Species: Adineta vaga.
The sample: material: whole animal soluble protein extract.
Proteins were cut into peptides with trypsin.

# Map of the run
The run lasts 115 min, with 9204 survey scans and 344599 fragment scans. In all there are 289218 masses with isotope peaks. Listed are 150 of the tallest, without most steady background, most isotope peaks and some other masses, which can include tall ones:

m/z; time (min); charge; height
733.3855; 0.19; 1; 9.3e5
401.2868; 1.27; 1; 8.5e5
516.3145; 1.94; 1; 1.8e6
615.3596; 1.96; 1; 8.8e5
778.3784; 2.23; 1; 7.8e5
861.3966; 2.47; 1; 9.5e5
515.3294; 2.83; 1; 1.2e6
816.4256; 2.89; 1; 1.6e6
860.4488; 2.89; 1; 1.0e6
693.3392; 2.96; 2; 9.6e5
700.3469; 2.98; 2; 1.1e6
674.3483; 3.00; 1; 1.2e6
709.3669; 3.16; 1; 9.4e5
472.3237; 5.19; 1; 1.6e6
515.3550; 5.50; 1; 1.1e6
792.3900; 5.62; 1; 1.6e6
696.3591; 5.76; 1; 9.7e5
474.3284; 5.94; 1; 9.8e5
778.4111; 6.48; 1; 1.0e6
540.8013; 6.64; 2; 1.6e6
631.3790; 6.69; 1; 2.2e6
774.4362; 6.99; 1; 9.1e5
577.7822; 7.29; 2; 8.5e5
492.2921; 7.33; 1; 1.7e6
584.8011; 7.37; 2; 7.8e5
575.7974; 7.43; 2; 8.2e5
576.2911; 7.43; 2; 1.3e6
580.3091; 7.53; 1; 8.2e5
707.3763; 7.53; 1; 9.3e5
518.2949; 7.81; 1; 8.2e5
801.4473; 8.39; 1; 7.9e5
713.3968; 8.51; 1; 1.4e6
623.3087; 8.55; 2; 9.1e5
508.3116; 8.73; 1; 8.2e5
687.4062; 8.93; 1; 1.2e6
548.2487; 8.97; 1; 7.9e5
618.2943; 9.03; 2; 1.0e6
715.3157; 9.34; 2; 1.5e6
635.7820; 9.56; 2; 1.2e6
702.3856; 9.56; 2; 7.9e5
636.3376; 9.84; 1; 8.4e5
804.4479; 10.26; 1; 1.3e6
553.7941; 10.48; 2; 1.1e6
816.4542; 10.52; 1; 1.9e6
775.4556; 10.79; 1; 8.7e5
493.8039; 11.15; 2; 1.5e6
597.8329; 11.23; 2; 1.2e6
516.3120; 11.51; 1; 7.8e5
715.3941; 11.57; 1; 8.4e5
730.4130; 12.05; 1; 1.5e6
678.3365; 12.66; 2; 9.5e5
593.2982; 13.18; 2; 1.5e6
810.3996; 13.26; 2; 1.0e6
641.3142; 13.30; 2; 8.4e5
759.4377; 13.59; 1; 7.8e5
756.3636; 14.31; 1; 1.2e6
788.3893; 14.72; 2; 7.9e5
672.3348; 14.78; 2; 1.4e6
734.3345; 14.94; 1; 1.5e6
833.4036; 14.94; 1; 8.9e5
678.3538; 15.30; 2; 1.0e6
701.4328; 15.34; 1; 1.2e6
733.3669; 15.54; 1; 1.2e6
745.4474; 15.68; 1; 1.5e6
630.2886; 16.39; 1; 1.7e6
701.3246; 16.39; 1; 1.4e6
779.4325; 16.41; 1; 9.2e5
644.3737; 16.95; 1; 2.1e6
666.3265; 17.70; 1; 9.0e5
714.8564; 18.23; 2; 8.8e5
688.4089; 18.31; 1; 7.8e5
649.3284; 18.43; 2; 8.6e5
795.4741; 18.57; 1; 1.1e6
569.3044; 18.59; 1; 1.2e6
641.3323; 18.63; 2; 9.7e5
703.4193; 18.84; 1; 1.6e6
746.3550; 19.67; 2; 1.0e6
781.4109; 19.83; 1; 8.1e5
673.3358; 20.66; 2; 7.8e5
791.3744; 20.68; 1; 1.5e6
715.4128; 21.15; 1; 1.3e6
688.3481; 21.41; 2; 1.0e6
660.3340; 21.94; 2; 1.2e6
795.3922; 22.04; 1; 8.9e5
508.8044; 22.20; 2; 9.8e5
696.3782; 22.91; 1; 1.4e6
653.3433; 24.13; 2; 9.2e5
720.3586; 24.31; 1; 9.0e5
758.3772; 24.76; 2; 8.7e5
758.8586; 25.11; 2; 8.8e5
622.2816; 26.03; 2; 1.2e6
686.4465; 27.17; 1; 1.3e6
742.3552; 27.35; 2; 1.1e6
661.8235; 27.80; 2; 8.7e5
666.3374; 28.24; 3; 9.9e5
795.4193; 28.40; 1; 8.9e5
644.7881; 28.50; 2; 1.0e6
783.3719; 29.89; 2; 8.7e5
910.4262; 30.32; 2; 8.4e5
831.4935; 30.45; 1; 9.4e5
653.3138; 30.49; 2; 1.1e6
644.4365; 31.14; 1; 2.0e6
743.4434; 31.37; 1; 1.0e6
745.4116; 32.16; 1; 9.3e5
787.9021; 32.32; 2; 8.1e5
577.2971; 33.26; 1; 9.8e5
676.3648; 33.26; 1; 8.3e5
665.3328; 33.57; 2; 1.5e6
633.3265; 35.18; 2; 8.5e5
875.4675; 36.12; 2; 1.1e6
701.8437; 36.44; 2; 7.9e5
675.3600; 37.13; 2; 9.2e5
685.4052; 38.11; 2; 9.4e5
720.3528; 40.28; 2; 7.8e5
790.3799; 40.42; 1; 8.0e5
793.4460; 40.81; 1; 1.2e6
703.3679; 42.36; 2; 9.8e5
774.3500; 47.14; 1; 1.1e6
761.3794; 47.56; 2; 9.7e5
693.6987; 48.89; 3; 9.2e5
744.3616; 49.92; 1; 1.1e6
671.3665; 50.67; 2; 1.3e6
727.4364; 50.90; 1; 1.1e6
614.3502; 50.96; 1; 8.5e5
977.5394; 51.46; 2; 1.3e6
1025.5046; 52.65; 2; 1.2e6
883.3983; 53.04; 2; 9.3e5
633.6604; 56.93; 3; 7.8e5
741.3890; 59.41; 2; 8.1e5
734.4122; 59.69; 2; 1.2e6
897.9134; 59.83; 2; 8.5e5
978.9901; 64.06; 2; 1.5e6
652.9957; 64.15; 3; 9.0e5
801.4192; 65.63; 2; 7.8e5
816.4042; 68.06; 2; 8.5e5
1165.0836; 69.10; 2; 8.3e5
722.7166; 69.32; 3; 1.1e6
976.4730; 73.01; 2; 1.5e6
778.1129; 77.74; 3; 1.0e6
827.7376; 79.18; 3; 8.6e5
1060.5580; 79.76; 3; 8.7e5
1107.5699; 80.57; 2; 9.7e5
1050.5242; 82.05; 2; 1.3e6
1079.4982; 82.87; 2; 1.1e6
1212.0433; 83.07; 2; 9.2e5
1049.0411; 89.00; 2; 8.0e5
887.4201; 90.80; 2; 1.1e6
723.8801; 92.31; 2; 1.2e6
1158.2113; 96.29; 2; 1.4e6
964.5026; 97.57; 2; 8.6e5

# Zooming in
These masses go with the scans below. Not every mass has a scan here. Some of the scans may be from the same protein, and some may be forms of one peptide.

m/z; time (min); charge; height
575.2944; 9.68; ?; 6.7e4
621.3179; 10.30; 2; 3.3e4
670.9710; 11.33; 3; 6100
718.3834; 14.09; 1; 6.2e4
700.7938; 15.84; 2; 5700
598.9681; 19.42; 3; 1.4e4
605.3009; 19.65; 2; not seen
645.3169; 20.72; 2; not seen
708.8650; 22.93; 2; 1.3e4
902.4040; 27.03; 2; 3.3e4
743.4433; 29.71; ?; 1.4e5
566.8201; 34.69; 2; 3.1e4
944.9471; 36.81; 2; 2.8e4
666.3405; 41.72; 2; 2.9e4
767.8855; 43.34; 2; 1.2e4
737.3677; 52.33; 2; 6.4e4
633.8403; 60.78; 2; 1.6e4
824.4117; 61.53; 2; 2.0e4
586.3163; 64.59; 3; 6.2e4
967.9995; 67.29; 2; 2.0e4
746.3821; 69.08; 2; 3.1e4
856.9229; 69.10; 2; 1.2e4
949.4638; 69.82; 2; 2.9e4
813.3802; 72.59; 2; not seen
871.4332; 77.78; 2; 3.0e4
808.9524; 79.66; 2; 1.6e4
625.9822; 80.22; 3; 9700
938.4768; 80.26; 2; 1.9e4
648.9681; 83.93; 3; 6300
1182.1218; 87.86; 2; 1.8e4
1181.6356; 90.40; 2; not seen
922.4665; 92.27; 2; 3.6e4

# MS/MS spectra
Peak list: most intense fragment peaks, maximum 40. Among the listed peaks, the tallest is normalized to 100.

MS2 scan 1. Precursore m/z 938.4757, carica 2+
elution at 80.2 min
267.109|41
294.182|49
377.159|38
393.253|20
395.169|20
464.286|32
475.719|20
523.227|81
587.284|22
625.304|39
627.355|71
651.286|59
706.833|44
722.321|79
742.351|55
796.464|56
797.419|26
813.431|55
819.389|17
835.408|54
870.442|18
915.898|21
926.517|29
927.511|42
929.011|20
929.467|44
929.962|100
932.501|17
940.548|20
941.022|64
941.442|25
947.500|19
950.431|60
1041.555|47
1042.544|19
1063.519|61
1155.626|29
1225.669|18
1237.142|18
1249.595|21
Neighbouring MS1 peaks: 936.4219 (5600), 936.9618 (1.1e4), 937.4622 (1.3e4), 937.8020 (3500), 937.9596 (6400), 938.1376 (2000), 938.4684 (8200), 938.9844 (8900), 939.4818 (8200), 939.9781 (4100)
What each peak is: 294.182 [y2 +FK], 393.253 [y3 +V], 464.286 [y4 +A], 627.355 [y5 +Y], 813.431 [y6 +W], 926.517 [y7 +L], 1041.555 [y8 +D], 1225.669 [y10 +AL], 267.109 [b2 +HE], 395.169 [b3 +Q], 523.227 [b4 +Q], 651.286 [b5 +Q], 722.321 [b6 +A], 835.408 [b7 +L], 950.431 [b8 +D], 475.719 [b8++], 1063.519 [b9 +L], 1249.595 [b10 +W], 625.304 [b10++], 706.833 [b11++ +Y], 742.351 [b12++ +A], 377.159 [b3-H2O], 929.467 [p-H2O++], 929.962 [p-NH3++]
Putative IDs:
1. HEQQQALDLWYAVFK 99%
Source protein: N-acetyltransferase domain-containing protein (XAT740_LOCUS35475, A0A815MJD6, Adineta ricciae)

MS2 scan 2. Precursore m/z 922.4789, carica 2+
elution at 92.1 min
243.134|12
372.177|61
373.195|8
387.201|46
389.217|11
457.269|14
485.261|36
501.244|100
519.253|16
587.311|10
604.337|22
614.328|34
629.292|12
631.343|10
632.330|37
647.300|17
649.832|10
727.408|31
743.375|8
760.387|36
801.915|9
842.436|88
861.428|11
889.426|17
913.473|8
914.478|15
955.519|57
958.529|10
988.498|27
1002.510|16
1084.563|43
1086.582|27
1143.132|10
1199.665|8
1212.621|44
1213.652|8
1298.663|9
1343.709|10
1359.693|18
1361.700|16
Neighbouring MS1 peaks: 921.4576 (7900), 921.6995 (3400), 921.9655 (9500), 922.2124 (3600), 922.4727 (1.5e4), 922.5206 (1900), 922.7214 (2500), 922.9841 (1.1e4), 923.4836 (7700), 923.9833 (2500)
What each peak is: 387.201 [y3 +PDR], 501.244 [y4 +N], 614.328 [y5 +L], 727.408 [y6 +L], 842.436 [y7 +D], 955.519 [y8 +I], 1084.563 [y9 +E], 1212.621 [y10 +Q], 1359.693 [y11 +F], 243.134 [b2 +LE], 372.177 [b3 +E], 485.261 [b4 +L], 632.330 [b5 +F], 760.387 [b6 +Q], 889.426 [b7 +E], 1002.510 [b8 +I], 1343.709 [b11 +DLL], 457.269 [a4], 604.337 [a5], 913.473 [p-H2O++], 389.217 [internal-LFQ]
Putative IDs:
1. LEELFQEIDLLNPDR 99%
Source protein: DUF4200 domain-containing protein (XAT740_LOCUS28938, A0A815DUM7, Adineta ricciae)

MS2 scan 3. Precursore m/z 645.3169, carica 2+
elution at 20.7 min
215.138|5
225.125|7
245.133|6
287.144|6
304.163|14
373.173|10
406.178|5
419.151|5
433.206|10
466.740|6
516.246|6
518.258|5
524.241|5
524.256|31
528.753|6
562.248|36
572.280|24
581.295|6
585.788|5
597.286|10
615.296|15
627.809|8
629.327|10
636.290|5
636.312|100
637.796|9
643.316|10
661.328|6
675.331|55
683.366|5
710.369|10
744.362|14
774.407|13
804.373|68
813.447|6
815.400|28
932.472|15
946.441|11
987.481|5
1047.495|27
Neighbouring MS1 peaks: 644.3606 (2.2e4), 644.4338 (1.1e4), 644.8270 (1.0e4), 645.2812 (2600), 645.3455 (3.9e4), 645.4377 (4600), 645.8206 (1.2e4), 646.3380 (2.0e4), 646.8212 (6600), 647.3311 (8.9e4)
What each peak is: 304.163 [y2 +ER], 433.206 [y3 +E], 562.248 [y4 +E], 675.331 [y5 +I], 804.373 [y6 +E], 932.472 [y7 +K], 466.740 [y7++], 1047.495 [y8 +D], 524.256 [y8++], 615.296 [b5], 572.280 [y9-NH3++], 225.125 [b2-H2O], 597.286 [b5-H2O], 710.369 [b6-H2O], 215.138 [a2], 636.312 [p-H2O++], 373.173 [internal-DKE]
Putative IDs:
1. EIDKEIEEER 99%
Source protein: DUF4200 domain-containing protein (XAT740_LOCUS28938, A0A815DUM7, Adineta ricciae)
Likely also present: ITQMATAPDANR (2+), giving 643.316 [y6], 744.362 [y7], 815.400 [y8], 946.441 [y9]

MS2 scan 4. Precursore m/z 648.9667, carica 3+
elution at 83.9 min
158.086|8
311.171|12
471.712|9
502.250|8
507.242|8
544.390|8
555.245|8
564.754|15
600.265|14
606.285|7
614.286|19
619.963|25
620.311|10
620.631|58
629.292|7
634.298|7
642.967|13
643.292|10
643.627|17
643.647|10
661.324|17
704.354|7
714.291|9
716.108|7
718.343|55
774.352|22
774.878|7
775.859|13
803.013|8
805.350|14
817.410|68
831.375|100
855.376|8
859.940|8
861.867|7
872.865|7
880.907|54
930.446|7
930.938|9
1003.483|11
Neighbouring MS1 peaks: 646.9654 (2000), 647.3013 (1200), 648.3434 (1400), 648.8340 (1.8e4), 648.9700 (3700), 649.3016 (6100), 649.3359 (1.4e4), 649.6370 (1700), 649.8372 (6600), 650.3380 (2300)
What each peak is: 661.324 [y4], 718.343 [y5 +G], 817.410 [y6 +V], 1003.483 [y7 +W], 502.250 [y7++], 831.375 [y12++], 880.907 [y13++ +V], 619.963 [y14+++ +P], 805.350 [b7], 471.712 [b8++ +H], 564.754 [b9++ +W], 614.286 [b10++ +V], 642.967 [p-H2O+++], 643.292 [p-NH3+++], 643.627 [p-NH3+++ isotope]
Putative IDs:
1. SPVS(+27.99)MFQHWVGWNWR 80%
Source protein: N-acetyltransferase domain-containing protein (XAT740_LOCUS35475, A0A815MJD6, Adineta ricciae), if the peptide is right

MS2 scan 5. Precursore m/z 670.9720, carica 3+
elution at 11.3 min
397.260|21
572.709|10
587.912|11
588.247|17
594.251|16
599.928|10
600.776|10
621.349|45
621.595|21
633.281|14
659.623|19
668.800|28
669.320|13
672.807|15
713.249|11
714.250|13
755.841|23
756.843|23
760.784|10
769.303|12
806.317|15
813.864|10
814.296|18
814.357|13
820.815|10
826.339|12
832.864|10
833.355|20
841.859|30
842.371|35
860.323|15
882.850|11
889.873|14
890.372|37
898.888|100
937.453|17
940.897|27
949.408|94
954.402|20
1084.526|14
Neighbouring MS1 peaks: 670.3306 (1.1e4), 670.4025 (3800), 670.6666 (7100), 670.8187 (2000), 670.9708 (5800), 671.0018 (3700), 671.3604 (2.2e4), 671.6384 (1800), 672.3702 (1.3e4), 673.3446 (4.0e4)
What each peak is: no ion series assigned
Putative IDs: unassigned

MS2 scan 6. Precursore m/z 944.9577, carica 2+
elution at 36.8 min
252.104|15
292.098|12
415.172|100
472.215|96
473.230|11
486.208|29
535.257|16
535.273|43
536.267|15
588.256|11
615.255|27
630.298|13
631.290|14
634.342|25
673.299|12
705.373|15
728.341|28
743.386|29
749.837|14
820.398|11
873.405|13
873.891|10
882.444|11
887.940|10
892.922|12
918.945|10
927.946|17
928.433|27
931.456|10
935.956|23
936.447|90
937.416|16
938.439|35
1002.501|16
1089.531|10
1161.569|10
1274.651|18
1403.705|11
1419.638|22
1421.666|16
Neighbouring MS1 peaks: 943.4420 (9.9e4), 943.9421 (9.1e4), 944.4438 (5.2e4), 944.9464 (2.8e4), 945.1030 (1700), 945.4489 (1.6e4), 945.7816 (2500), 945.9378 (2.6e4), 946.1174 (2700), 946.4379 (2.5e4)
What each peak is: 535.273 [y5], 634.342 [y6 +V], 705.373 [y7 +A], 820.398 [y8 +D], 1161.569 [y11 +NNL], 1274.651 [y12 +I], 1403.705 [y13 +E], 887.940 [y16++ +HYA], 415.172 [b3 +NHY], 486.208 [b4 +A], 615.255 [b5 +E], 728.341 [b6 +I], 535.257 [b9++ +NNL], 935.956 [p-H2O++], 936.447 [p-NH3++]
Putative IDs:
1. NHYAEINNLDAVGTTEK 99%
Source protein: SH3 domain-containing protein (XAT740_LOCUS2798, A0A813SA27, Adineta ricciae)

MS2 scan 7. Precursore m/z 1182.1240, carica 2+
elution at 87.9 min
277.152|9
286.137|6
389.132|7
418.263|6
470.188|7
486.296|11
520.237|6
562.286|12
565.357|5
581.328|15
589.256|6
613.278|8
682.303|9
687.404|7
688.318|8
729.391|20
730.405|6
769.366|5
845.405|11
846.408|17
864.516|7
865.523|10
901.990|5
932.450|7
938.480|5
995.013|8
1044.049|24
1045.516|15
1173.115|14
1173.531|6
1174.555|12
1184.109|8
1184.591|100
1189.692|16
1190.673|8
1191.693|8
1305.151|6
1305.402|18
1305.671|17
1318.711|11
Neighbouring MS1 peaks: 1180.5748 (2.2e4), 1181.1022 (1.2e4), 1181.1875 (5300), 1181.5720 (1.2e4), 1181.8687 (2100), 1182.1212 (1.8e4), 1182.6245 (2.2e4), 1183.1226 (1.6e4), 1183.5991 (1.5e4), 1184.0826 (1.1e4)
What each peak is: 418.263 [y4], 581.328 [y5 +Y], 864.516 [y8 +GLL], 1189.692 [y11 +PLN(+0.98)], 1318.711 [y12 +E], 1044.049 [y20++], 277.152 [b2 +IY], 562.286 [b5 +VGE], 845.405 [b8 +GPE], 932.450 [b9 +S], 1045.516 [b10 +I], 1174.555 [b11 +E], 1173.115 [p-H2O++], 286.137 [internal-VGE]
Putative IDs:
1. IYVGEGPESIEPLN(+0.98)GLLYTGLK 85%
Source protein: Strictosidine synthase conserved region domain-containing protein (IZO911_LOCUS31704, A0A819E4C8, Adineta steineri)

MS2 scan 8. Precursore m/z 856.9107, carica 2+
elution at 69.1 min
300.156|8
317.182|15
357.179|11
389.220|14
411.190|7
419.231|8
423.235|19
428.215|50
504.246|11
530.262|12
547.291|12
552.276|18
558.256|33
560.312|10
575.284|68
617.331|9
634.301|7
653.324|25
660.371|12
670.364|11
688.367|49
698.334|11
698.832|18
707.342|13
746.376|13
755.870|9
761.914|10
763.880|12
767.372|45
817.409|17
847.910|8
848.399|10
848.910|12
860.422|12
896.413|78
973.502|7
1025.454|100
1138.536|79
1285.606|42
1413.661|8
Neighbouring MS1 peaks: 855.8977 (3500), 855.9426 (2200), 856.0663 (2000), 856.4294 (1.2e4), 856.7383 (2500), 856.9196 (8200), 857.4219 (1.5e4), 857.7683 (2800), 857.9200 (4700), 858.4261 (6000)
What each peak is: 423.235 [y3 +FTR], 552.276 [y4 +E], 653.324 [y5 +T], 767.372 [y6 +N], 896.413 [y7 +E], 1025.454 [y8 +E], 1138.536 [y9 +L], 1285.606 [y10 +F], 1413.661 [y11 +Q], 707.342 [y11++], 763.880 [y12++ +L], 300.156 [b3 +ADL], 428.215 [b4 +Q], 575.284 [b5 +F], 688.367 [b6 +L], 817.409 [b7 +E], 634.301 [y10-H2O++], 698.334 [y11-H2O++], 698.832 [y11-NH3++], 411.190 [b4-NH3], 558.256 [b5-NH3], 670.364 [b6-H2O], 547.291 [a5], 660.371 [a6], 847.910 [p-H2O++], 848.399 [p-NH3++], 357.179 [internal-DLQ], 389.220 [internal-LQF], 504.246 [internal-DLQF]
Putative IDs:
1. ADLQFLEENTEFTR 99%
Source protein: Uncharacterized protein (XAT740_LOCUS53449, A0A816DW12, Adineta ricciae)

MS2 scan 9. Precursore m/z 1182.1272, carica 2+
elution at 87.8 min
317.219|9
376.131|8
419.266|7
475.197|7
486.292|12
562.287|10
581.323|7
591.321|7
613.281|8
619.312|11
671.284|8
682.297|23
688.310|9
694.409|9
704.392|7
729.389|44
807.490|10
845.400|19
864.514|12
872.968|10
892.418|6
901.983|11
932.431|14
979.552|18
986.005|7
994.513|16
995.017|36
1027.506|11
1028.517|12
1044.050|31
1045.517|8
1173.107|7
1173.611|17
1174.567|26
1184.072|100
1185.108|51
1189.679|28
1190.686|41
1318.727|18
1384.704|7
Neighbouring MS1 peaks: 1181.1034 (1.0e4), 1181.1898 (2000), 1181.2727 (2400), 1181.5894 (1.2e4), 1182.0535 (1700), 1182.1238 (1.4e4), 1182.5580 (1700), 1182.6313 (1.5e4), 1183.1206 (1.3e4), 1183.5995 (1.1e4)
The same precursor as scan 7 and at about the same time. Shared peaks include scan 7's b9, b10, b11, y5, y8, y11, y12 and y20++.
What each peak is: 317.219 [y3 +GLK], 581.323 [y5 +YT], 694.409 [y6 +L], 807.490 [y7 +L], 864.514 [y8 +G], 979.552 [y9 +N(+0.98)], 1189.679 [y11 +PL], 1318.727 [y12 +E], 872.968 [y16++], 994.513 [y19++ +GEG], 1044.050 [y20++ +V], 562.287 [b5], 619.312 [b6 +G], 845.400 [b8 +PE], 932.431 [b9 +S], 1045.517 [b10 +I], 1174.567 [b11 +E], 1384.704 [b13 +PL], 986.005 [y19-NH3++], 1027.506 [b10-H2O], 1173.107 [p-H2O++], 1173.611 [p-NH3++], 995.017 [y19++ isotope], 1028.517 [b10-H2O isotope], 1190.686 [y11 isotope]
Putative IDs:
1. IYVGEGPESIEPLN(+0.98)GLLYTGLK 99%
Source protein: Strictosidine synthase conserved region domain-containing protein (IZO911_LOCUS31704, A0A819E4C8, Adineta steineri)

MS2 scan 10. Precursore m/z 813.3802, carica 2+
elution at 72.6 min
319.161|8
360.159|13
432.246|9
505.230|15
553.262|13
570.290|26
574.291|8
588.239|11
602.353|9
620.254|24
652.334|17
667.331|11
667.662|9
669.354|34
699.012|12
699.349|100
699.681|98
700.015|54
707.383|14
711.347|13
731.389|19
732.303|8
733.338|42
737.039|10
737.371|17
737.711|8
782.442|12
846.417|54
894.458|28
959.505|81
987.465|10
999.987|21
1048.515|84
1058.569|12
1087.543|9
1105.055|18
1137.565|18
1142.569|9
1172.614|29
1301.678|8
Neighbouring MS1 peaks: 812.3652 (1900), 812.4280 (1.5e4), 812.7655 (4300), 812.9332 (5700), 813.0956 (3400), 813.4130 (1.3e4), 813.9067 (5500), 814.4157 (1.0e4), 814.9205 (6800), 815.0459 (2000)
What each peak is: 319.161 [y3 +DGK], 432.246 [y4 +L], 602.353 [y6 +GI], 731.389 [y7 +E], 894.458 [y8 +Y], 1137.565 [y10 +GW], 360.159 [b3 +MVE], 732.303 [b6 +EGW]
Putative IDs:
1. MVEEGWYEGILDGK 90%
Source protein: SH3 domain-containing protein (XAT740_LOCUS2798, A0A813SA27, Adineta ricciae)

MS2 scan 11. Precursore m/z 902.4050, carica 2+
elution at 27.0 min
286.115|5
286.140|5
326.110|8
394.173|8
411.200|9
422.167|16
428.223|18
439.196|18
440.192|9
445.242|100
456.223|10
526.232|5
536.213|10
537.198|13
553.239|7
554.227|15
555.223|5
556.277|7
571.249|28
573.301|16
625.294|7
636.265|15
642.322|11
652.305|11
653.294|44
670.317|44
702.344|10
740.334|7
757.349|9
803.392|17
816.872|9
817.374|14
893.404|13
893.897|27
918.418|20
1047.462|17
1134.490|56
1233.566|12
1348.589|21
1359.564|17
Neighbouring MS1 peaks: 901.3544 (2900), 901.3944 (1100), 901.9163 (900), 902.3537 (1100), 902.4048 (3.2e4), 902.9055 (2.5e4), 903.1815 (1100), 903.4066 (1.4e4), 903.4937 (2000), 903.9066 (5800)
What each peak is: no ion series assigned
Putative IDs: unassigned

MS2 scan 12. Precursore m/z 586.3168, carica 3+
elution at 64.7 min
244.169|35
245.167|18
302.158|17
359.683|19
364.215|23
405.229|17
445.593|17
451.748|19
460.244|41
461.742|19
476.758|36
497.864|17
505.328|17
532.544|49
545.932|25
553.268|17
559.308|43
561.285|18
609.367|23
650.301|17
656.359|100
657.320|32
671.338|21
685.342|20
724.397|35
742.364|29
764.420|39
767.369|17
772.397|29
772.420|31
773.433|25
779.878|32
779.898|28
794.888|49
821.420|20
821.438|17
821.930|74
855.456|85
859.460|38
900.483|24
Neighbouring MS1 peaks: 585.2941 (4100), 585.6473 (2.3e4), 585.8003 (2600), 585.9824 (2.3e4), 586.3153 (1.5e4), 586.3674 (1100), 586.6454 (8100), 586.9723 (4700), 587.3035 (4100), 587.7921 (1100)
What each peak is: no ion series assigned
Putative IDs: no reliable match
Seems to contain ions of: IDDLRLEPFPVSEPK (3+), giving 460.244 [y4], 559.308 [y5], 656.359 [y6], 855.456 [b7], 900.483 [y8]

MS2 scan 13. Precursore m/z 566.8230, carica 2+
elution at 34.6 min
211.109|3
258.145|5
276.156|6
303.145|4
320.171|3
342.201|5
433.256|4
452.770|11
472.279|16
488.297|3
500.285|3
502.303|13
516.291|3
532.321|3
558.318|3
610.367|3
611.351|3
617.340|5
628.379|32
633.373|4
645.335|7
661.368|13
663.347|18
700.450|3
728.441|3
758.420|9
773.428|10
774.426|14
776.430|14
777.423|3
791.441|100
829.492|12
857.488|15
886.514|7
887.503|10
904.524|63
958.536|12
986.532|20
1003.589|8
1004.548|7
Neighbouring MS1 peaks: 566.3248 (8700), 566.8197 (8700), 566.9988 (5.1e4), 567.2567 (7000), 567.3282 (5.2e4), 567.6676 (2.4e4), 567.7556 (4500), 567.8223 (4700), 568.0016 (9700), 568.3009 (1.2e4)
What each peak is: 276.156 [y2 +EK], 472.279 [y4 +PV], 628.379 [y5 +R], 791.441 [y6 +Y], 904.524 [y7 +I], 452.770 [y7++], 1003.589 [y8 +V], 502.303 [y8++], 342.201 [b3 +(+42.01)-SVI], 661.368 [b5 +YR], 758.420 [b6 +P], 857.488 [b7 +V], 986.532 [b8 +E], 258.145 [y2-H2O], 610.367 [y5-H2O], 611.351 [y5-NH3], 773.428 [y6-H2O], 886.514 [y7-H2O], 887.503 [y7-NH3], 211.109 [b2-H2O], 633.373 [a5], 829.492 [a7], 958.536 [a8], 320.171 [internal-YR], 433.256 [internal-IYR], 516.291 [internal-YRPV], 532.321 [internal-VIYR]
Putative IDs:
1. (+42.01)-SVIYRPVEK 99%
Source protein: N-acetyltransferase domain-containing protein (XAT740_LOCUS35475, A0A815MJD6, Adineta ricciae)

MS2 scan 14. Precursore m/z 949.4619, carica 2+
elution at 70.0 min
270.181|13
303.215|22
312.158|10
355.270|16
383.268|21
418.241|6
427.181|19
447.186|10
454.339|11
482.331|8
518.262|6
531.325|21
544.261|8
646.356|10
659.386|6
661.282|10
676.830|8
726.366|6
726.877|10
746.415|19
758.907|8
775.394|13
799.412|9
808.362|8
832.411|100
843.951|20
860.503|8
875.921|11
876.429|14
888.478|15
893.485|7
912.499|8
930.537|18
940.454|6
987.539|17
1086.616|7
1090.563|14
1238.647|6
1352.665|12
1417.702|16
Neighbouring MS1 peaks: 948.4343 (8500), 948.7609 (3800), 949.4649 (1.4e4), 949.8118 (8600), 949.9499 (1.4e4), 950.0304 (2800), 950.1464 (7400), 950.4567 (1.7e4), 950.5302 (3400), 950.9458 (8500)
What each peak is: 303.215 [y2 +KR], 418.241 [y3 +D], 531.325 [y4 +L], 659.386 [y5 +Q], 746.415 [y6 +S], 930.537 [y8 +AL], 1090.563 [y9 +C(+57.02)], 1352.665 [y11 +DF], 676.830 [y11++], 726.366 [y12++ +V], 832.411 [y14++ +PD], 875.921 [y15++ +S], 447.186 [b4], 661.282 [b6 +VD], 808.362 [b7 +F], 940.454 [p-H2O++], 312.158 [internal-PDV], 427.181 [internal-PDVD], 876.429 [y15++ isotope]
Putative IDs:
1. FSPDVDFC(+57.02)ALSQLDKR 99%
Source protein: DUF4200 domain-containing protein (XAT740_LOCUS28938, A0A815DUM7, Adineta ricciae)

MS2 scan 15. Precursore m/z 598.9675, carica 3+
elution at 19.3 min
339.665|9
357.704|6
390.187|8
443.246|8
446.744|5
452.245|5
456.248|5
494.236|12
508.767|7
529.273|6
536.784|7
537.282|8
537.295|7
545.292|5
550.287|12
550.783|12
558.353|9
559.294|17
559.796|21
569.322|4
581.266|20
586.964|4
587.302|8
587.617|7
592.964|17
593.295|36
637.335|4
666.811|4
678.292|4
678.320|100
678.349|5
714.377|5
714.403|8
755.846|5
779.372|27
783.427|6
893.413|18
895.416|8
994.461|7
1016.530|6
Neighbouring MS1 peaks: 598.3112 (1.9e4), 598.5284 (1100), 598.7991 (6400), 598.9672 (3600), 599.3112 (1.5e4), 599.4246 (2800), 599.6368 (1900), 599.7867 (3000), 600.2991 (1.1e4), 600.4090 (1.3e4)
What each peak is: 494.236 [y4], 581.266 [y5 +S], 678.320 [y6 +P], 339.665 [y6++], 779.372 [y7 +T], 390.187 [y7++], 893.413 [y8 +N], 994.461 [y9 +T], 755.846 [y14++], 714.403 [b6], 357.704 [b6++], 1016.530 [b9 +STN], 508.767 [b9++], 559.294 [b10++ +T], 569.322 [b5-NH3], 783.427 [b7-H2O], 550.287 [b10-H2O++], 550.783 [b10-NH3++], 592.964 [p-H2O+++], 593.295 [p-NH3+++], 559.796 [b10++ isotope]
Putative IDs:
1. KRPGFQSTNTPSGFDR 99%
Source protein: Chromo domain-containing protein (EDS130_LOCUS205, A0A813TMK2, Adineta ricciae)

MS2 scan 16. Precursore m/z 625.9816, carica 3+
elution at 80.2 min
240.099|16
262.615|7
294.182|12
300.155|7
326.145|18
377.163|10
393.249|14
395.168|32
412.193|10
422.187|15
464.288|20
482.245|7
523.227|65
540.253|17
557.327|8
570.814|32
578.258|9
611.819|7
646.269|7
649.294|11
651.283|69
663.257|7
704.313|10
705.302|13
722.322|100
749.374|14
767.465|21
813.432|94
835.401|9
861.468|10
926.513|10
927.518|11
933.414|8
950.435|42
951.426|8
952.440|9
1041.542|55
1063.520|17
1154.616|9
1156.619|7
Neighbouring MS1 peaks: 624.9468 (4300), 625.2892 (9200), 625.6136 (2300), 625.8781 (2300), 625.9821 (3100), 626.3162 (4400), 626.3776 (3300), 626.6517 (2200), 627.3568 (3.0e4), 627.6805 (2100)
Same neutral mass as scan 1, at another charge and at about the same time. Recurring here: that scan's b8, b9, y2, y3, y4, y6, y7 and y8.
What each peak is: 294.182 [y2 +FK], 393.249 [y3 +V], 464.288 [y4 +A], 813.432 [y6 +WY], 926.513 [y7 +L], 1041.542 [y8 +D], 1154.616 [y9 +L], 395.168 [b3 +HEQ], 523.227 [b4 +Q], 651.283 [b5 +Q], 326.145 [b5++], 722.322 [b6 +A], 835.401 [b7 +L], 950.435 [b8 +D], 1063.520 [b9 +L], 704.313 [b6-H2O], 705.302 [b6-NH3], 933.414 [b8-NH3], 300.155 [internal-ALD], 578.258 [internal-DLWY], 927.518 [y7 isotope]
Putative IDs:
1. HEQQQALDLWYAVFK 99%
Source protein: N-acetyltransferase domain-containing protein (XAT740_LOCUS35475, A0A815MJD6, Adineta ricciae)

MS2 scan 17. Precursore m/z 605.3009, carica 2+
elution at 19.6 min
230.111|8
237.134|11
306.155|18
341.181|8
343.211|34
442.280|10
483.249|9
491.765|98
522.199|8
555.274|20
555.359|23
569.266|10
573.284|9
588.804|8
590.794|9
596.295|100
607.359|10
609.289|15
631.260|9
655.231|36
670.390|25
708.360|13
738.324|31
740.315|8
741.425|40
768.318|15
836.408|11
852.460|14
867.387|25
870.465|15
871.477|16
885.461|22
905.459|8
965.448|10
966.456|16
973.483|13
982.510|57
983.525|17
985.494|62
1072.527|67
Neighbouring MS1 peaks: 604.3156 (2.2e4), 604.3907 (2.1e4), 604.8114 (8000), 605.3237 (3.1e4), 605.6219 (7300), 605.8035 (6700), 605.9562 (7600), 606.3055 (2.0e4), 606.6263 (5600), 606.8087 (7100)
What each peak is: 343.211 [y3 +PAR], 442.280 [y4 +V], 555.359 [y5 +L], 670.390 [y6 +D], 741.425 [y7 +A], 870.465 [y8 +E], 985.494 [y9 +D], 1072.527 [y10 +S], 655.231 [b6], 768.318 [b7 +L], 867.387 [b8 +V], 852.460 [y8-H2O], 522.199 [b5-H2O], 596.295 [p-H2O++], 871.477 [y8 isotope]
Putative IDs:
1. HSDEADLVPAR 99%
Source protein: Chromo domain-containing protein (EDS130_LOCUS205, A0A813TMK2, Adineta ricciae)

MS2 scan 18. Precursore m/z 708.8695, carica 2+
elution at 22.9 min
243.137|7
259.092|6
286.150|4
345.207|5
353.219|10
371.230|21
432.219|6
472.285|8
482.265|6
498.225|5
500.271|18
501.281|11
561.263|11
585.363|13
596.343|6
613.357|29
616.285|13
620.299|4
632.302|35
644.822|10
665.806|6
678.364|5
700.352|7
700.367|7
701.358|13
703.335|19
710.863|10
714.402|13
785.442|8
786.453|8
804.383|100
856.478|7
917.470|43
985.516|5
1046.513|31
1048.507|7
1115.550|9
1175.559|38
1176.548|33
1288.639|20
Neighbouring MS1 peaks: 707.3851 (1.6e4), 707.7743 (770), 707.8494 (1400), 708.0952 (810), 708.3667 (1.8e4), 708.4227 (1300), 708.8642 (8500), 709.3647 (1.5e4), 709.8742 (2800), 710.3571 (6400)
What each peak is: 432.219 [y3 +EQR], 561.263 [y4 +E], 632.302 [y5 +A], 703.335 [y6 +A], 804.383 [y7 +T], 917.470 [y8 +I], 1046.513 [y9 +E], 1175.559 [y10 +E], 1288.639 [y11 +L], 644.822 [y11++], 371.230 [b3 +KLE], 500.271 [b4 +E], 613.357 [b5 +I], 714.402 [b6 +T], 785.442 [b7 +A], 856.478 [b8 +A], 985.516 [b9 +E], 286.150 [y2-NH3], 353.219 [b3-H2O], 482.265 [b4-H2O], 585.363 [a5], 700.352 [p-NH3++], 259.092 [internal-EE]
Putative IDs:
1. KLEEITAAEEQR 99%
Source protein: DUF4200 domain-containing protein (XAT740_LOCUS28938, A0A815DUM7, Adineta ricciae)

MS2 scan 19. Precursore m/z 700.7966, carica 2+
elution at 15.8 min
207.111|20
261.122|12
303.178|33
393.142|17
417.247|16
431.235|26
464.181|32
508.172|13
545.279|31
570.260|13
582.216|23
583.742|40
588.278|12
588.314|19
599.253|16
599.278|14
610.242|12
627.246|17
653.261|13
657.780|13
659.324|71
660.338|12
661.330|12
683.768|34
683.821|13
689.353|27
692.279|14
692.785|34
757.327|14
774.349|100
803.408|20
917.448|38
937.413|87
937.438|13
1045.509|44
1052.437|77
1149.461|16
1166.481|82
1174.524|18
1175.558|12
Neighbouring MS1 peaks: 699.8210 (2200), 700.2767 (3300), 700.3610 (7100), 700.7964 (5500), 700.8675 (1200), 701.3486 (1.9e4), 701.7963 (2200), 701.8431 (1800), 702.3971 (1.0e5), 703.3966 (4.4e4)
What each peak is: 303.178 [y2 +QR], 431.235 [y3 +Q], 545.279 [y4 +N], 659.324 [y5 +N], 774.349 [y6 +D], 937.413 [y7 +Y], 1052.437 [y8 +D], 1166.481 [y9 +N], 583.742 [y9++], 464.181 [b4], 627.246 [b5 +Y], 757.327 [y6-NH3], 1149.461 [y9-NH3], 207.111 [a2], 692.279 [p-NH3++], 393.142 [internal-NDY]
Putative IDs:
1. SFNDYDNNQQR 99%
Source protein: Uncharacterized protein (EDS130_LOCUS2211, A0A813P6E2, Adineta ricciae)

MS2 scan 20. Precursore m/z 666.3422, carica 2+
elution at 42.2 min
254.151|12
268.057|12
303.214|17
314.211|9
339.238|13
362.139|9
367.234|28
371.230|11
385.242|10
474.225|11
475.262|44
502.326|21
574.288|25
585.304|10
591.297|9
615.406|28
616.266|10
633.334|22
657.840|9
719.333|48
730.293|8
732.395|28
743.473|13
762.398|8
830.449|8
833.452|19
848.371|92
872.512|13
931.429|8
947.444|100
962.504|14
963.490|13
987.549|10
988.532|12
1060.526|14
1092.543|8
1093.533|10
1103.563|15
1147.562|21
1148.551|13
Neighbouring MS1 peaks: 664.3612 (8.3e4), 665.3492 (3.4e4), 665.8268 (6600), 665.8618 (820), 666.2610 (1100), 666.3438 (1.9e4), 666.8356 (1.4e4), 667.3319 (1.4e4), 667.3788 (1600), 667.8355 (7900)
What each peak is: no ion series assigned
Putative IDs: no peptide assigned

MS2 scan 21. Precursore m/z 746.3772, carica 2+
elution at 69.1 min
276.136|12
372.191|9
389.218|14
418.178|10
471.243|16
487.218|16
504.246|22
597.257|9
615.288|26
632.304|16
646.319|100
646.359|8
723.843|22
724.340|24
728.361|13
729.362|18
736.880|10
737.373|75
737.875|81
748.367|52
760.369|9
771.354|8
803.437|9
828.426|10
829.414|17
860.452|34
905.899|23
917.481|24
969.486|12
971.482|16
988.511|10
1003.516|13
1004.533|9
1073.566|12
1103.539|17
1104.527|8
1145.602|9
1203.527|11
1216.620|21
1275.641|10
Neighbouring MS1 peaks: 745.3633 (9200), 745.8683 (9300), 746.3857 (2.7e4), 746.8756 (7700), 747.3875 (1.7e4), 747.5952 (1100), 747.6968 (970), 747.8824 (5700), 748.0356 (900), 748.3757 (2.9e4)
What each peak is: 646.319 [y5], 860.452 [y7 +IT], 988.511 [y8 +Q], 1103.539 [y9 +D], 1216.620 [y10 +L], 276.136 [b2 +QF], 389.218 [b3 +L], 504.246 [b4 +D], 632.304 [b5 +Q], 729.362 [y6-H2O], 971.482 [y8-NH3], 372.191 [b3-NH3], 487.218 [b4-NH3], 728.361 [b6-NH3], 828.426 [b7-H2O], 829.414 [b7-NH3], 737.373 [p-H2O++], 737.875 [p-H2O++ isotope]
Putative IDs:
1. QFLDQITPSEWK 90%
Source protein: DUF4200 domain-containing protein (XAT740_LOCUS28938, A0A815DUM7, Adineta ricciae)

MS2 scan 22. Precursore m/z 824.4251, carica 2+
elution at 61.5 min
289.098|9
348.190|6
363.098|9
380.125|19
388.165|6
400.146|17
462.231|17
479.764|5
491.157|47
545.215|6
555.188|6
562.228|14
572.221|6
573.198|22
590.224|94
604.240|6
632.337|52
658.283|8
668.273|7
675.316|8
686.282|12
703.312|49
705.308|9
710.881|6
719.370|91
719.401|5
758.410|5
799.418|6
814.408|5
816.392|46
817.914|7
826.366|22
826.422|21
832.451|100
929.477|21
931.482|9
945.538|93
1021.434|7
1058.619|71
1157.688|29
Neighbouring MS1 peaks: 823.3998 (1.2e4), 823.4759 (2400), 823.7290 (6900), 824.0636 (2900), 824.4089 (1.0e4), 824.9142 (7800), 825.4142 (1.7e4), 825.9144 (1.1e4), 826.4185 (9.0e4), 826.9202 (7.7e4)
What each peak is: 348.190 [y4], 462.231 [y5 +N], 632.337 [y7 +GL], 719.370 [y8 +S], 832.451 [y9 +L], 945.538 [y10 +L], 604.240 [b5], 703.312 [b6 +V], 816.392 [b7 +L], 929.477 [b8 +L], 686.282 [b6-NH3], 675.316 [a6], 289.098 [internal-QC(+57.02)]
Putative IDs:
1. SQC(+57.02)Q(+0.98)VVLLSGLNGSGK 45%
2. SQ(+0.98)C(+57.02)QVVLLSGLNGSGK 45%
The site of the modification is ambiguous.
Source protein: Uncharacterized protein (EDS130_LOCUS2211, A0A813P6E2, Adineta ricciae)

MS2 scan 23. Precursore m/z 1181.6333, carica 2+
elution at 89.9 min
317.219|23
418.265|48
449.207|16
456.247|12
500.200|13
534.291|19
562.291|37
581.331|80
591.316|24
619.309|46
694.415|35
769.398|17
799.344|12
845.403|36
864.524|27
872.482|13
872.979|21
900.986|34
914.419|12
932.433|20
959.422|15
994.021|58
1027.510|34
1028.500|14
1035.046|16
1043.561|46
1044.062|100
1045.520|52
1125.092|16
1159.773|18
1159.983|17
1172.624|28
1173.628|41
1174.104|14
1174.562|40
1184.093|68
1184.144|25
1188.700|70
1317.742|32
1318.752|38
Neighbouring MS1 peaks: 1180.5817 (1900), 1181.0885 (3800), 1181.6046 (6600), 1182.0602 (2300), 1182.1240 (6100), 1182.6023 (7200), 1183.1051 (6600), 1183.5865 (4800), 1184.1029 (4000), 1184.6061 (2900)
Compared with scan 7, the neutral mass is about 0.98 Da lighter. The peaks in common include scan 7's b5, b8, b9, b10, b11, y4, y5 and y8. Shifted by that mass, divided by the ion's charge: scan 7's y11 to 1188.700, y12 to 1317.742, y20++ to 1043.561.
What each peak is: 317.219 [y3 +GLK], 418.265 [y4 +T], 581.331 [y5 +Y], 694.415 [y6 +L], 864.524 [y8 +GL], 1188.700 [y11 +PLN], 1317.742 [y12 +E], 872.482 [y16++], 900.986 [y17++ +G], 994.021 [y19++ +GE], 1043.561 [y20++ +V], 1125.092 [y21++ +Y], 562.291 [b5], 619.309 [b6 +G], 845.403 [b8 +PE], 932.433 [b9 +S], 1045.520 [b10 +I], 1174.562 [b11 +E], 1035.046 [y20-NH3++], 914.419 [b9-H2O], 1027.510 [b10-H2O], 534.291 [a5], 591.316 [a6], 1172.624 [p-H2O++], 449.207 [internal-YVGE], 872.979 [y16++ isotope], 1044.062 [y20++ isotope], 1318.752 [y12 isotope]
Putative IDs:
1. IYVGEGPESIEPLNGLLYTGLK 99%
Source protein: Strictosidine synthase conserved region domain-containing protein (IZO911_LOCUS31704, A0A819E4C8, Adineta steineri)

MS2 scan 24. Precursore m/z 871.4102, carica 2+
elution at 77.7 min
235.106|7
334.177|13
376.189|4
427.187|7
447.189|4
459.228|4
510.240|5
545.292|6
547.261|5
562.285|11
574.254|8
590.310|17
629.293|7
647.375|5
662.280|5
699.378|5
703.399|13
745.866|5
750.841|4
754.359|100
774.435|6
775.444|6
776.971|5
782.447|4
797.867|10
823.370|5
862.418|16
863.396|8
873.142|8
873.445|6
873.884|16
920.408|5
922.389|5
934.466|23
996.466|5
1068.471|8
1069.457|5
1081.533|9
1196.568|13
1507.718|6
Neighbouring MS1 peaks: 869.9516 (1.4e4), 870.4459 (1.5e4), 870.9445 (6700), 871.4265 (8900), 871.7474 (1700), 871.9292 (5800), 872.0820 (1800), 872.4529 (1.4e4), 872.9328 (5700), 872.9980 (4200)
Relative to scan 14, this peptide measures about 156.10 Da lighter. Shared peaks include scan 14's b4. Shifted by that mass, divided by the ion's charge: scan 14's y6 to 590.310 (y5 here), y8 to 774.435 (y7 here), y9 to 934.466 (y8 here), y11 to 1196.568 (y10 here), y14++ to 754.359 (y13++ here).
What each peak is: 590.310 [y5], 703.399 [y6 +L], 774.435 [y7 +A], 934.466 [y8 +C(+57.02)], 1081.533 [y9 +F], 1196.568 [y10 +D], 1507.718 [y13 +PDV], 754.359 [y13++], 797.867 [y14++ +S], 235.106 [b2 +FS], 447.189 [b4 +PD], 459.228 [y8-NH3++], 862.418 [p-H2O++], 574.254 [internal-PDVDF], 775.444 [y7 isotope]
Putative IDs:
1. FSPDVDFC(+57.02)ALSQLDK 99%
Source protein: DUF4200 domain-containing protein (XAT740_LOCUS28938, A0A815DUM7, Adineta ricciae)

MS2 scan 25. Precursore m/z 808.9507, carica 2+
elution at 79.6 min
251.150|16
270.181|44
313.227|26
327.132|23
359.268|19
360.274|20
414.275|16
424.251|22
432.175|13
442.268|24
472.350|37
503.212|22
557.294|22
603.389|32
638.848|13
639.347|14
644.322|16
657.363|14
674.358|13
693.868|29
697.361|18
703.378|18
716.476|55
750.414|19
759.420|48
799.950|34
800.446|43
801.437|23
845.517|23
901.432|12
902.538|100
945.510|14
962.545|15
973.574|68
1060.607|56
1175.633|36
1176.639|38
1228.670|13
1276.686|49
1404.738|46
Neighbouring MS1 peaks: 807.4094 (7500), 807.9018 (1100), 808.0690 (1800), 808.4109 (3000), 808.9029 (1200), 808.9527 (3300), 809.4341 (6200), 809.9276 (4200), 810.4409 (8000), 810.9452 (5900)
What each peak is: 359.268 [y3 +LVK], 472.350 [y4 +L], 603.389 [y5 +M], 716.476 [y6 +L], 845.517 [y7 +E], 902.538 [y8 +G], 973.574 [y9 +A], 1060.607 [y10 +S], 1175.633 [y11 +D], 1276.686 [y12 +T], 638.848 [y12++], 674.358 [y13++ +A], 1404.738 [y14 +G], 759.420 [y15++ +L], 270.181 [b3 +VLG], 442.268 [b5 +AT], 557.294 [b6 +D], 644.322 [b7 +S], 901.432 [b10 +AGE], 693.868 [y14-H2O++], 750.414 [y15-H2O++], 424.251 [b5-H2O], 697.361 [b8-H2O], 799.950 [p-H2O++], 800.446 [p-NH3++], 639.347 [y12++ isotope], 1176.639 [y11 isotope]
Putative IDs:
1. VLGATDSAGELMLLVK 99%
Source protein: Chromo domain-containing protein (EDS130_LOCUS205, A0A813TMK2, Adineta ricciae)

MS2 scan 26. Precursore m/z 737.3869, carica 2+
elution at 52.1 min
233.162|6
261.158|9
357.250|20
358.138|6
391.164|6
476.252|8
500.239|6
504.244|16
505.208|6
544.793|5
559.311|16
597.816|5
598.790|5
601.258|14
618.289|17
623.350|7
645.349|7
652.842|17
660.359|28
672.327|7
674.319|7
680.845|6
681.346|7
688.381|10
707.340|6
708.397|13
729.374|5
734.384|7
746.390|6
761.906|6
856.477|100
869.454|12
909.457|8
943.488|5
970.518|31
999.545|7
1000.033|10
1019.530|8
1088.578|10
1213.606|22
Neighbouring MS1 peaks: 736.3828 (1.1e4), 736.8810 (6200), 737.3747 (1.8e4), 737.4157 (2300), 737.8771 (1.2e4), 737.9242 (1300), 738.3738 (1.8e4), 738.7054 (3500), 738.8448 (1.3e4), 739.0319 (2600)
What each peak is: 357.250 [y3 +PLK], 559.311 [y5 +SD], 660.359 [y6 +T], 856.477 [y8 +PV], 970.518 [y9 +N], 1213.606 [y11 +NE], 680.845 [y12++ +F], 261.158 [b2 +IF], 504.244 [b4 +NE], 618.289 [b5 +N], 598.790 [y11-NH3++], 672.327 [y12-NH3++], 601.258 [b5-NH3], 233.162 [a2], 476.252 [a4], 358.138 [internal-NEN], 391.164 [internal-FNE], 500.239 [internal-PVTSD], 681.346 [y12++ isotope]
Putative IDs:
1. IFNENPVTSDPLK 80%
2. IFNENPVTSDPIK 20%
These differ only by I and L, which have the same mass.
Source protein: DUF4200 domain-containing protein (XAT740_LOCUS28938, A0A815DUM7, Adineta ricciae)

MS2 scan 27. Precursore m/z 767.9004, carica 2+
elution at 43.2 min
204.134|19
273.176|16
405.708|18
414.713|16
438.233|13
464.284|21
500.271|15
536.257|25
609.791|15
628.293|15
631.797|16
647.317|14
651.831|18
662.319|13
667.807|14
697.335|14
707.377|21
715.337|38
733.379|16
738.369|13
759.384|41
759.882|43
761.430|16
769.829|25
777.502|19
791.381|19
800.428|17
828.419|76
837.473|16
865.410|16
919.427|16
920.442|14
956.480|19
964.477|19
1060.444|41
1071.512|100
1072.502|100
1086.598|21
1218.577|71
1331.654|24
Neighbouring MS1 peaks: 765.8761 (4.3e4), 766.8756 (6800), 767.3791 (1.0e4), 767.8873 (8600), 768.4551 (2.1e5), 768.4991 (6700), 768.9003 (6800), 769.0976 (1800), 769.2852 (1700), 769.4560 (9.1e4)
What each peak is: 204.134 [y2 +GK], 464.284 [y4 +FI], 707.377 [y6 +QD], 715.337 [b6], 828.419 [b7 +L], 414.713 [b7++], 956.480 [b8 +Q], 1071.512 [b9 +D], 536.257 [b9++], 1218.577 [b10 +F], 609.791 [b10++], 1331.654 [b11 +I], 631.797 [y11-NH3++], 697.335 [b6-H2O], 405.708 [b7-H2O++], 800.428 [a7], 759.384 [p-NH3++], 759.882 [p-NH3++ isotope]
Putative IDs:
1. RVENESLQDFIGK 99%
Source protein: DUF4200 domain-containing protein (XAT740_LOCUS28938, A0A815DUM7, Adineta ricciae)

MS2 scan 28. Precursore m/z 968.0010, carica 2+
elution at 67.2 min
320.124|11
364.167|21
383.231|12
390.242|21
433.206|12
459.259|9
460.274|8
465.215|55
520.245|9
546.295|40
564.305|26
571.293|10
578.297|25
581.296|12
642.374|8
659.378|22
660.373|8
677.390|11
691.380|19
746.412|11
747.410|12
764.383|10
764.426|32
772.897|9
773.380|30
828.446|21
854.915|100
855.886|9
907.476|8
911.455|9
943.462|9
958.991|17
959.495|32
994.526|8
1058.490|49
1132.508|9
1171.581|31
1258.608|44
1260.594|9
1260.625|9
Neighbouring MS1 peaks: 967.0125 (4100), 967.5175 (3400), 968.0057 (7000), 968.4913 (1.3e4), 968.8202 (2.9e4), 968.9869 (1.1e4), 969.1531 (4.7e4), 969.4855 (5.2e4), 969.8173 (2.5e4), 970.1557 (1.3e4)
What each peak is: 465.215 [y4], 578.297 [y5 +L], 691.380 [y6 +L], 828.446 [y7 +H], 943.462 [y8 +D], 1058.490 [y9 +D], 1171.581 [y10 +I], 1258.608 [y11 +S], 773.380 [y14++ +SSL], 854.915 [y15++ +Y], 911.455 [y16++ +L], 390.242 [b3 +ILY], 564.305 [b5 +SS], 677.390 [b6 +L], 764.426 [b7 +S], 764.383 [y14-H2O++], 459.259 [b4-H2O], 546.295 [b5-H2O], 659.378 [b6-H2O], 746.412 [b7-H2O], 958.991 [p-H2O++], 959.495 [p-NH3++]
Putative IDs:
1. ILYSSLSIDDHLLSC(+71.04)GK 70%
Source protein: Strictosidine synthase conserved region domain-containing protein (IZO911_LOCUS31704, A0A819E4C8, Adineta steineri), if the peptide is right

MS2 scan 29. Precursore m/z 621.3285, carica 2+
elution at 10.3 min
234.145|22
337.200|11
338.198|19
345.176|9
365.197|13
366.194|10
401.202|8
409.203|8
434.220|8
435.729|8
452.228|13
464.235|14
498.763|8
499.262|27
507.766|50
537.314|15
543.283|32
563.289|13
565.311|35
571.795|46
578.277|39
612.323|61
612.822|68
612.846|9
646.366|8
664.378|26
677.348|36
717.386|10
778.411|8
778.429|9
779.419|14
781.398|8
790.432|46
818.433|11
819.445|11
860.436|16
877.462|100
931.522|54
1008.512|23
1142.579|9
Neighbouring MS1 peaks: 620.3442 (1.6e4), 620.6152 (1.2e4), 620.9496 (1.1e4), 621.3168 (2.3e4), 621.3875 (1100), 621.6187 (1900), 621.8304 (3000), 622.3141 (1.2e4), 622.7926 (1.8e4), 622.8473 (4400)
What each peak is: 234.145 [y2 +SK], 464.235 [y4 +TE], 578.277 [y5 +N], 677.348 [y6 +V], 790.432 [y7 +L], 877.462 [y8 +S], 507.766 [y9++ +H], 543.283 [y10++ +A], 1142.579 [y11 +G], 571.795 [y11++], 365.197 [b4], 452.228 [b5 +S], 565.311 [b6 +L], 664.378 [b7 +V], 778.429 [b8 +N], 1008.512 [b10 +TE], 345.176 [y3-H2O], 860.436 [y8-NH3], 498.763 [y9-H2O++], 563.289 [y11-NH3++], 434.220 [b5-H2O], 646.366 [b7-H2O], 337.200 [a4], 537.314 [a6], 612.323 [p-H2O++], 612.822 [p-NH3++]
Putative IDs:
1. VGAHSLVNTESK 99%
Source protein: DUF4200 domain-containing protein (XAT740_LOCUS28938, A0A815DUM7, Adineta ricciae)

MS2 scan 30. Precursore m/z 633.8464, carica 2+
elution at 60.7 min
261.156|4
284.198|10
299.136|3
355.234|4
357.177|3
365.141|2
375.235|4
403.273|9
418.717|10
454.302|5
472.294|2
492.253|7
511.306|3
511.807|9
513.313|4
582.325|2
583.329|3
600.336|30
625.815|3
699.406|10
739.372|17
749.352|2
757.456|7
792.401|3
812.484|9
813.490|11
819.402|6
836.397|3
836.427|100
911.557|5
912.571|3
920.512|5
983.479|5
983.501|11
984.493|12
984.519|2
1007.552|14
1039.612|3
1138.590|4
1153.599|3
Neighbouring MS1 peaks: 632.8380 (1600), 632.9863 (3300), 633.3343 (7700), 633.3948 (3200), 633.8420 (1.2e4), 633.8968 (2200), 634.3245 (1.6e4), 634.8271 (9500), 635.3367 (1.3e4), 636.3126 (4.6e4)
What each peak is: 375.235 [y3 +VTR], 739.372 [y6 +SNY], 836.427 [y7 +P], 418.717 [y7++], 983.501 [y8 +F], 492.253 [y8++], 1153.599 [y10 +GL], 284.198 [b3 +LGL], 819.402 [y7-NH3], 299.136 [internal-PSN]
Putative IDs:
1. LGLFPSNYVTR 99%
Source protein: SH3 domain-containing protein (XAT740_LOCUS2798, A0A813SA27, Adineta ricciae)
Likely also present: LLQVLVPQVEK (2+), giving 355.234 [b3], 454.302 [b4], 600.336 [y5], 699.406 [y6], 812.484 [y7], 911.557 [y8], 1039.612 [y9]

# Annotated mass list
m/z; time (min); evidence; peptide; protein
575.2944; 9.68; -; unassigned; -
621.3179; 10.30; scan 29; VGAHSLVNTESK; DUF4200 domain-containing protein (A0A815DUM7)
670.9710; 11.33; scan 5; unassigned; -
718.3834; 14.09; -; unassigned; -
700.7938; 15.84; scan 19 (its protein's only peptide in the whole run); SFNDYDNNQQR; Uncharacterized protein (A0A813P6E2) (rests on one peptide)
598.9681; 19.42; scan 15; KRPGFQSTNTPSGFDR; Chromo domain-containing protein (A0A813TMK2)
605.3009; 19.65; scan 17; HSDEADLVPAR; Chromo domain-containing protein (A0A813TMK2)
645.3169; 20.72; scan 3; EIDKEIEEER; DUF4200 domain-containing protein (A0A815DUM7)
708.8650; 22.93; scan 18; KLEEITAAEEQR; DUF4200 domain-containing protein (A0A815DUM7)
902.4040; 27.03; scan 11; unassigned; -
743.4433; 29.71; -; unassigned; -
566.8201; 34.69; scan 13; (+42.01)-SVIYRPVEK; N-acetyltransferase domain-containing protein (A0A815MJD6)
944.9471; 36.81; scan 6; NHYAEINNLDAVGTTEK; SH3 domain-containing protein (A0A813SA27)
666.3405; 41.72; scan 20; unassigned; -
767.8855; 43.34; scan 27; RVENESLQDFIGK; DUF4200 domain-containing protein (A0A815DUM7)
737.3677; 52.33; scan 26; IFNENPVTSDPLK (I or L uncertain); DUF4200 domain-containing protein (A0A815DUM7)
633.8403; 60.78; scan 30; LGLFPSNYVTR; SH3 domain-containing protein (A0A813SA27)
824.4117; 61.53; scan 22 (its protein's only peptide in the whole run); SQC(+57.02)Q(+0.98)VVLLSGLNGSGK (site uncertain); Uncharacterized protein (A0A813P6E2) (rests on one peptide)
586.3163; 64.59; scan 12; unassigned; -
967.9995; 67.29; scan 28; ILYSSLSIDDHLLSC(+71.04)GK (uncertain); Strictosidine synthase conserved region domain-containing protein (A0A819E4C8), if the peptide is right
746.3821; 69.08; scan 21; QFLDQITPSEWK; DUF4200 domain-containing protein (A0A815DUM7)
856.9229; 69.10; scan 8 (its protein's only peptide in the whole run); ADLQFLEENTEFTR; Uncharacterized protein (A0A816DW12) (rests on one peptide)
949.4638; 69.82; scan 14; FSPDVDFC(+57.02)ALSQLDKR; DUF4200 domain-containing protein (A0A815DUM7)
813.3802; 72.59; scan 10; MVEEGWYEGILDGK; SH3 domain-containing protein (A0A813SA27)
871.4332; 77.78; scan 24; FSPDVDFC(+57.02)ALSQLDK; DUF4200 domain-containing protein (A0A815DUM7)
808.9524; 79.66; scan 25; VLGATDSAGELMLLVK; Chromo domain-containing protein (A0A813TMK2)
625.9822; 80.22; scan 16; HEQQQALDLWYAVFK; N-acetyltransferase domain-containing protein (A0A815MJD6)
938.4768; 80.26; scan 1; HEQQQALDLWYAVFK; N-acetyltransferase domain-containing protein (A0A815MJD6)
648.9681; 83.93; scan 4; SPVS(+27.99)MFQHWVGWNWR (uncertain); N-acetyltransferase domain-containing protein (A0A815MJD6), if the peptide is right
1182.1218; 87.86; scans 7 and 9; IYVGEGPESIEPLN(+0.98)GLLYTGLK; Strictosidine synthase conserved region domain-containing protein (A0A819E4C8)
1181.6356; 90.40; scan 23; IYVGEGPESIEPLNGLLYTGLK; Strictosidine synthase conserved region domain-containing protein (A0A819E4C8)
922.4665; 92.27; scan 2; LEELFQEIDLLNPDR; DUF4200 domain-containing protein (A0A815DUM7)

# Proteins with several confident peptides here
- Scans 1, 13 and 16: 2 peptides of N-acetyltransferase domain-containing protein (XAT740_LOCUS35475, A0A815MJD6, Adineta ricciae). These scans cover residues 2-25 of its 323 residues. Scan 4 may belong here too.
- Scans 2, 3, 14, 18, 21, 24, 26, 27 and 29: 9 peptides of DUF4200 domain-containing protein (XAT740_LOCUS28938, A0A815DUM7, Adineta ricciae). These scans cover residues 84-99, 134-143, 169-181, 201-212, 288-299, 470-481, 500-512 and 521-535 of its 618 residues.
- Scans 6, 10 and 30: 3 peptides of SH3 domain-containing protein (XAT740_LOCUS2798, A0A813SA27, Adineta ricciae). These scans cover residues 699-723 and 902-918 of its 1103 residues.
- Scans 15, 17 and 25: 3 peptides of Chromo domain-containing protein (EDS130_LOCUS205, A0A813TMK2, Adineta ricciae). These scans cover residues 103-118, 125-140 and 143-153 of its 188 residues.
- Scans 19 and 22: 2 peptides of Uncharacterized protein (EDS130_LOCUS2211, A0A813P6E2, Adineta ricciae). These scans cover residues 477-492 and 840-850 of its 1089 residues.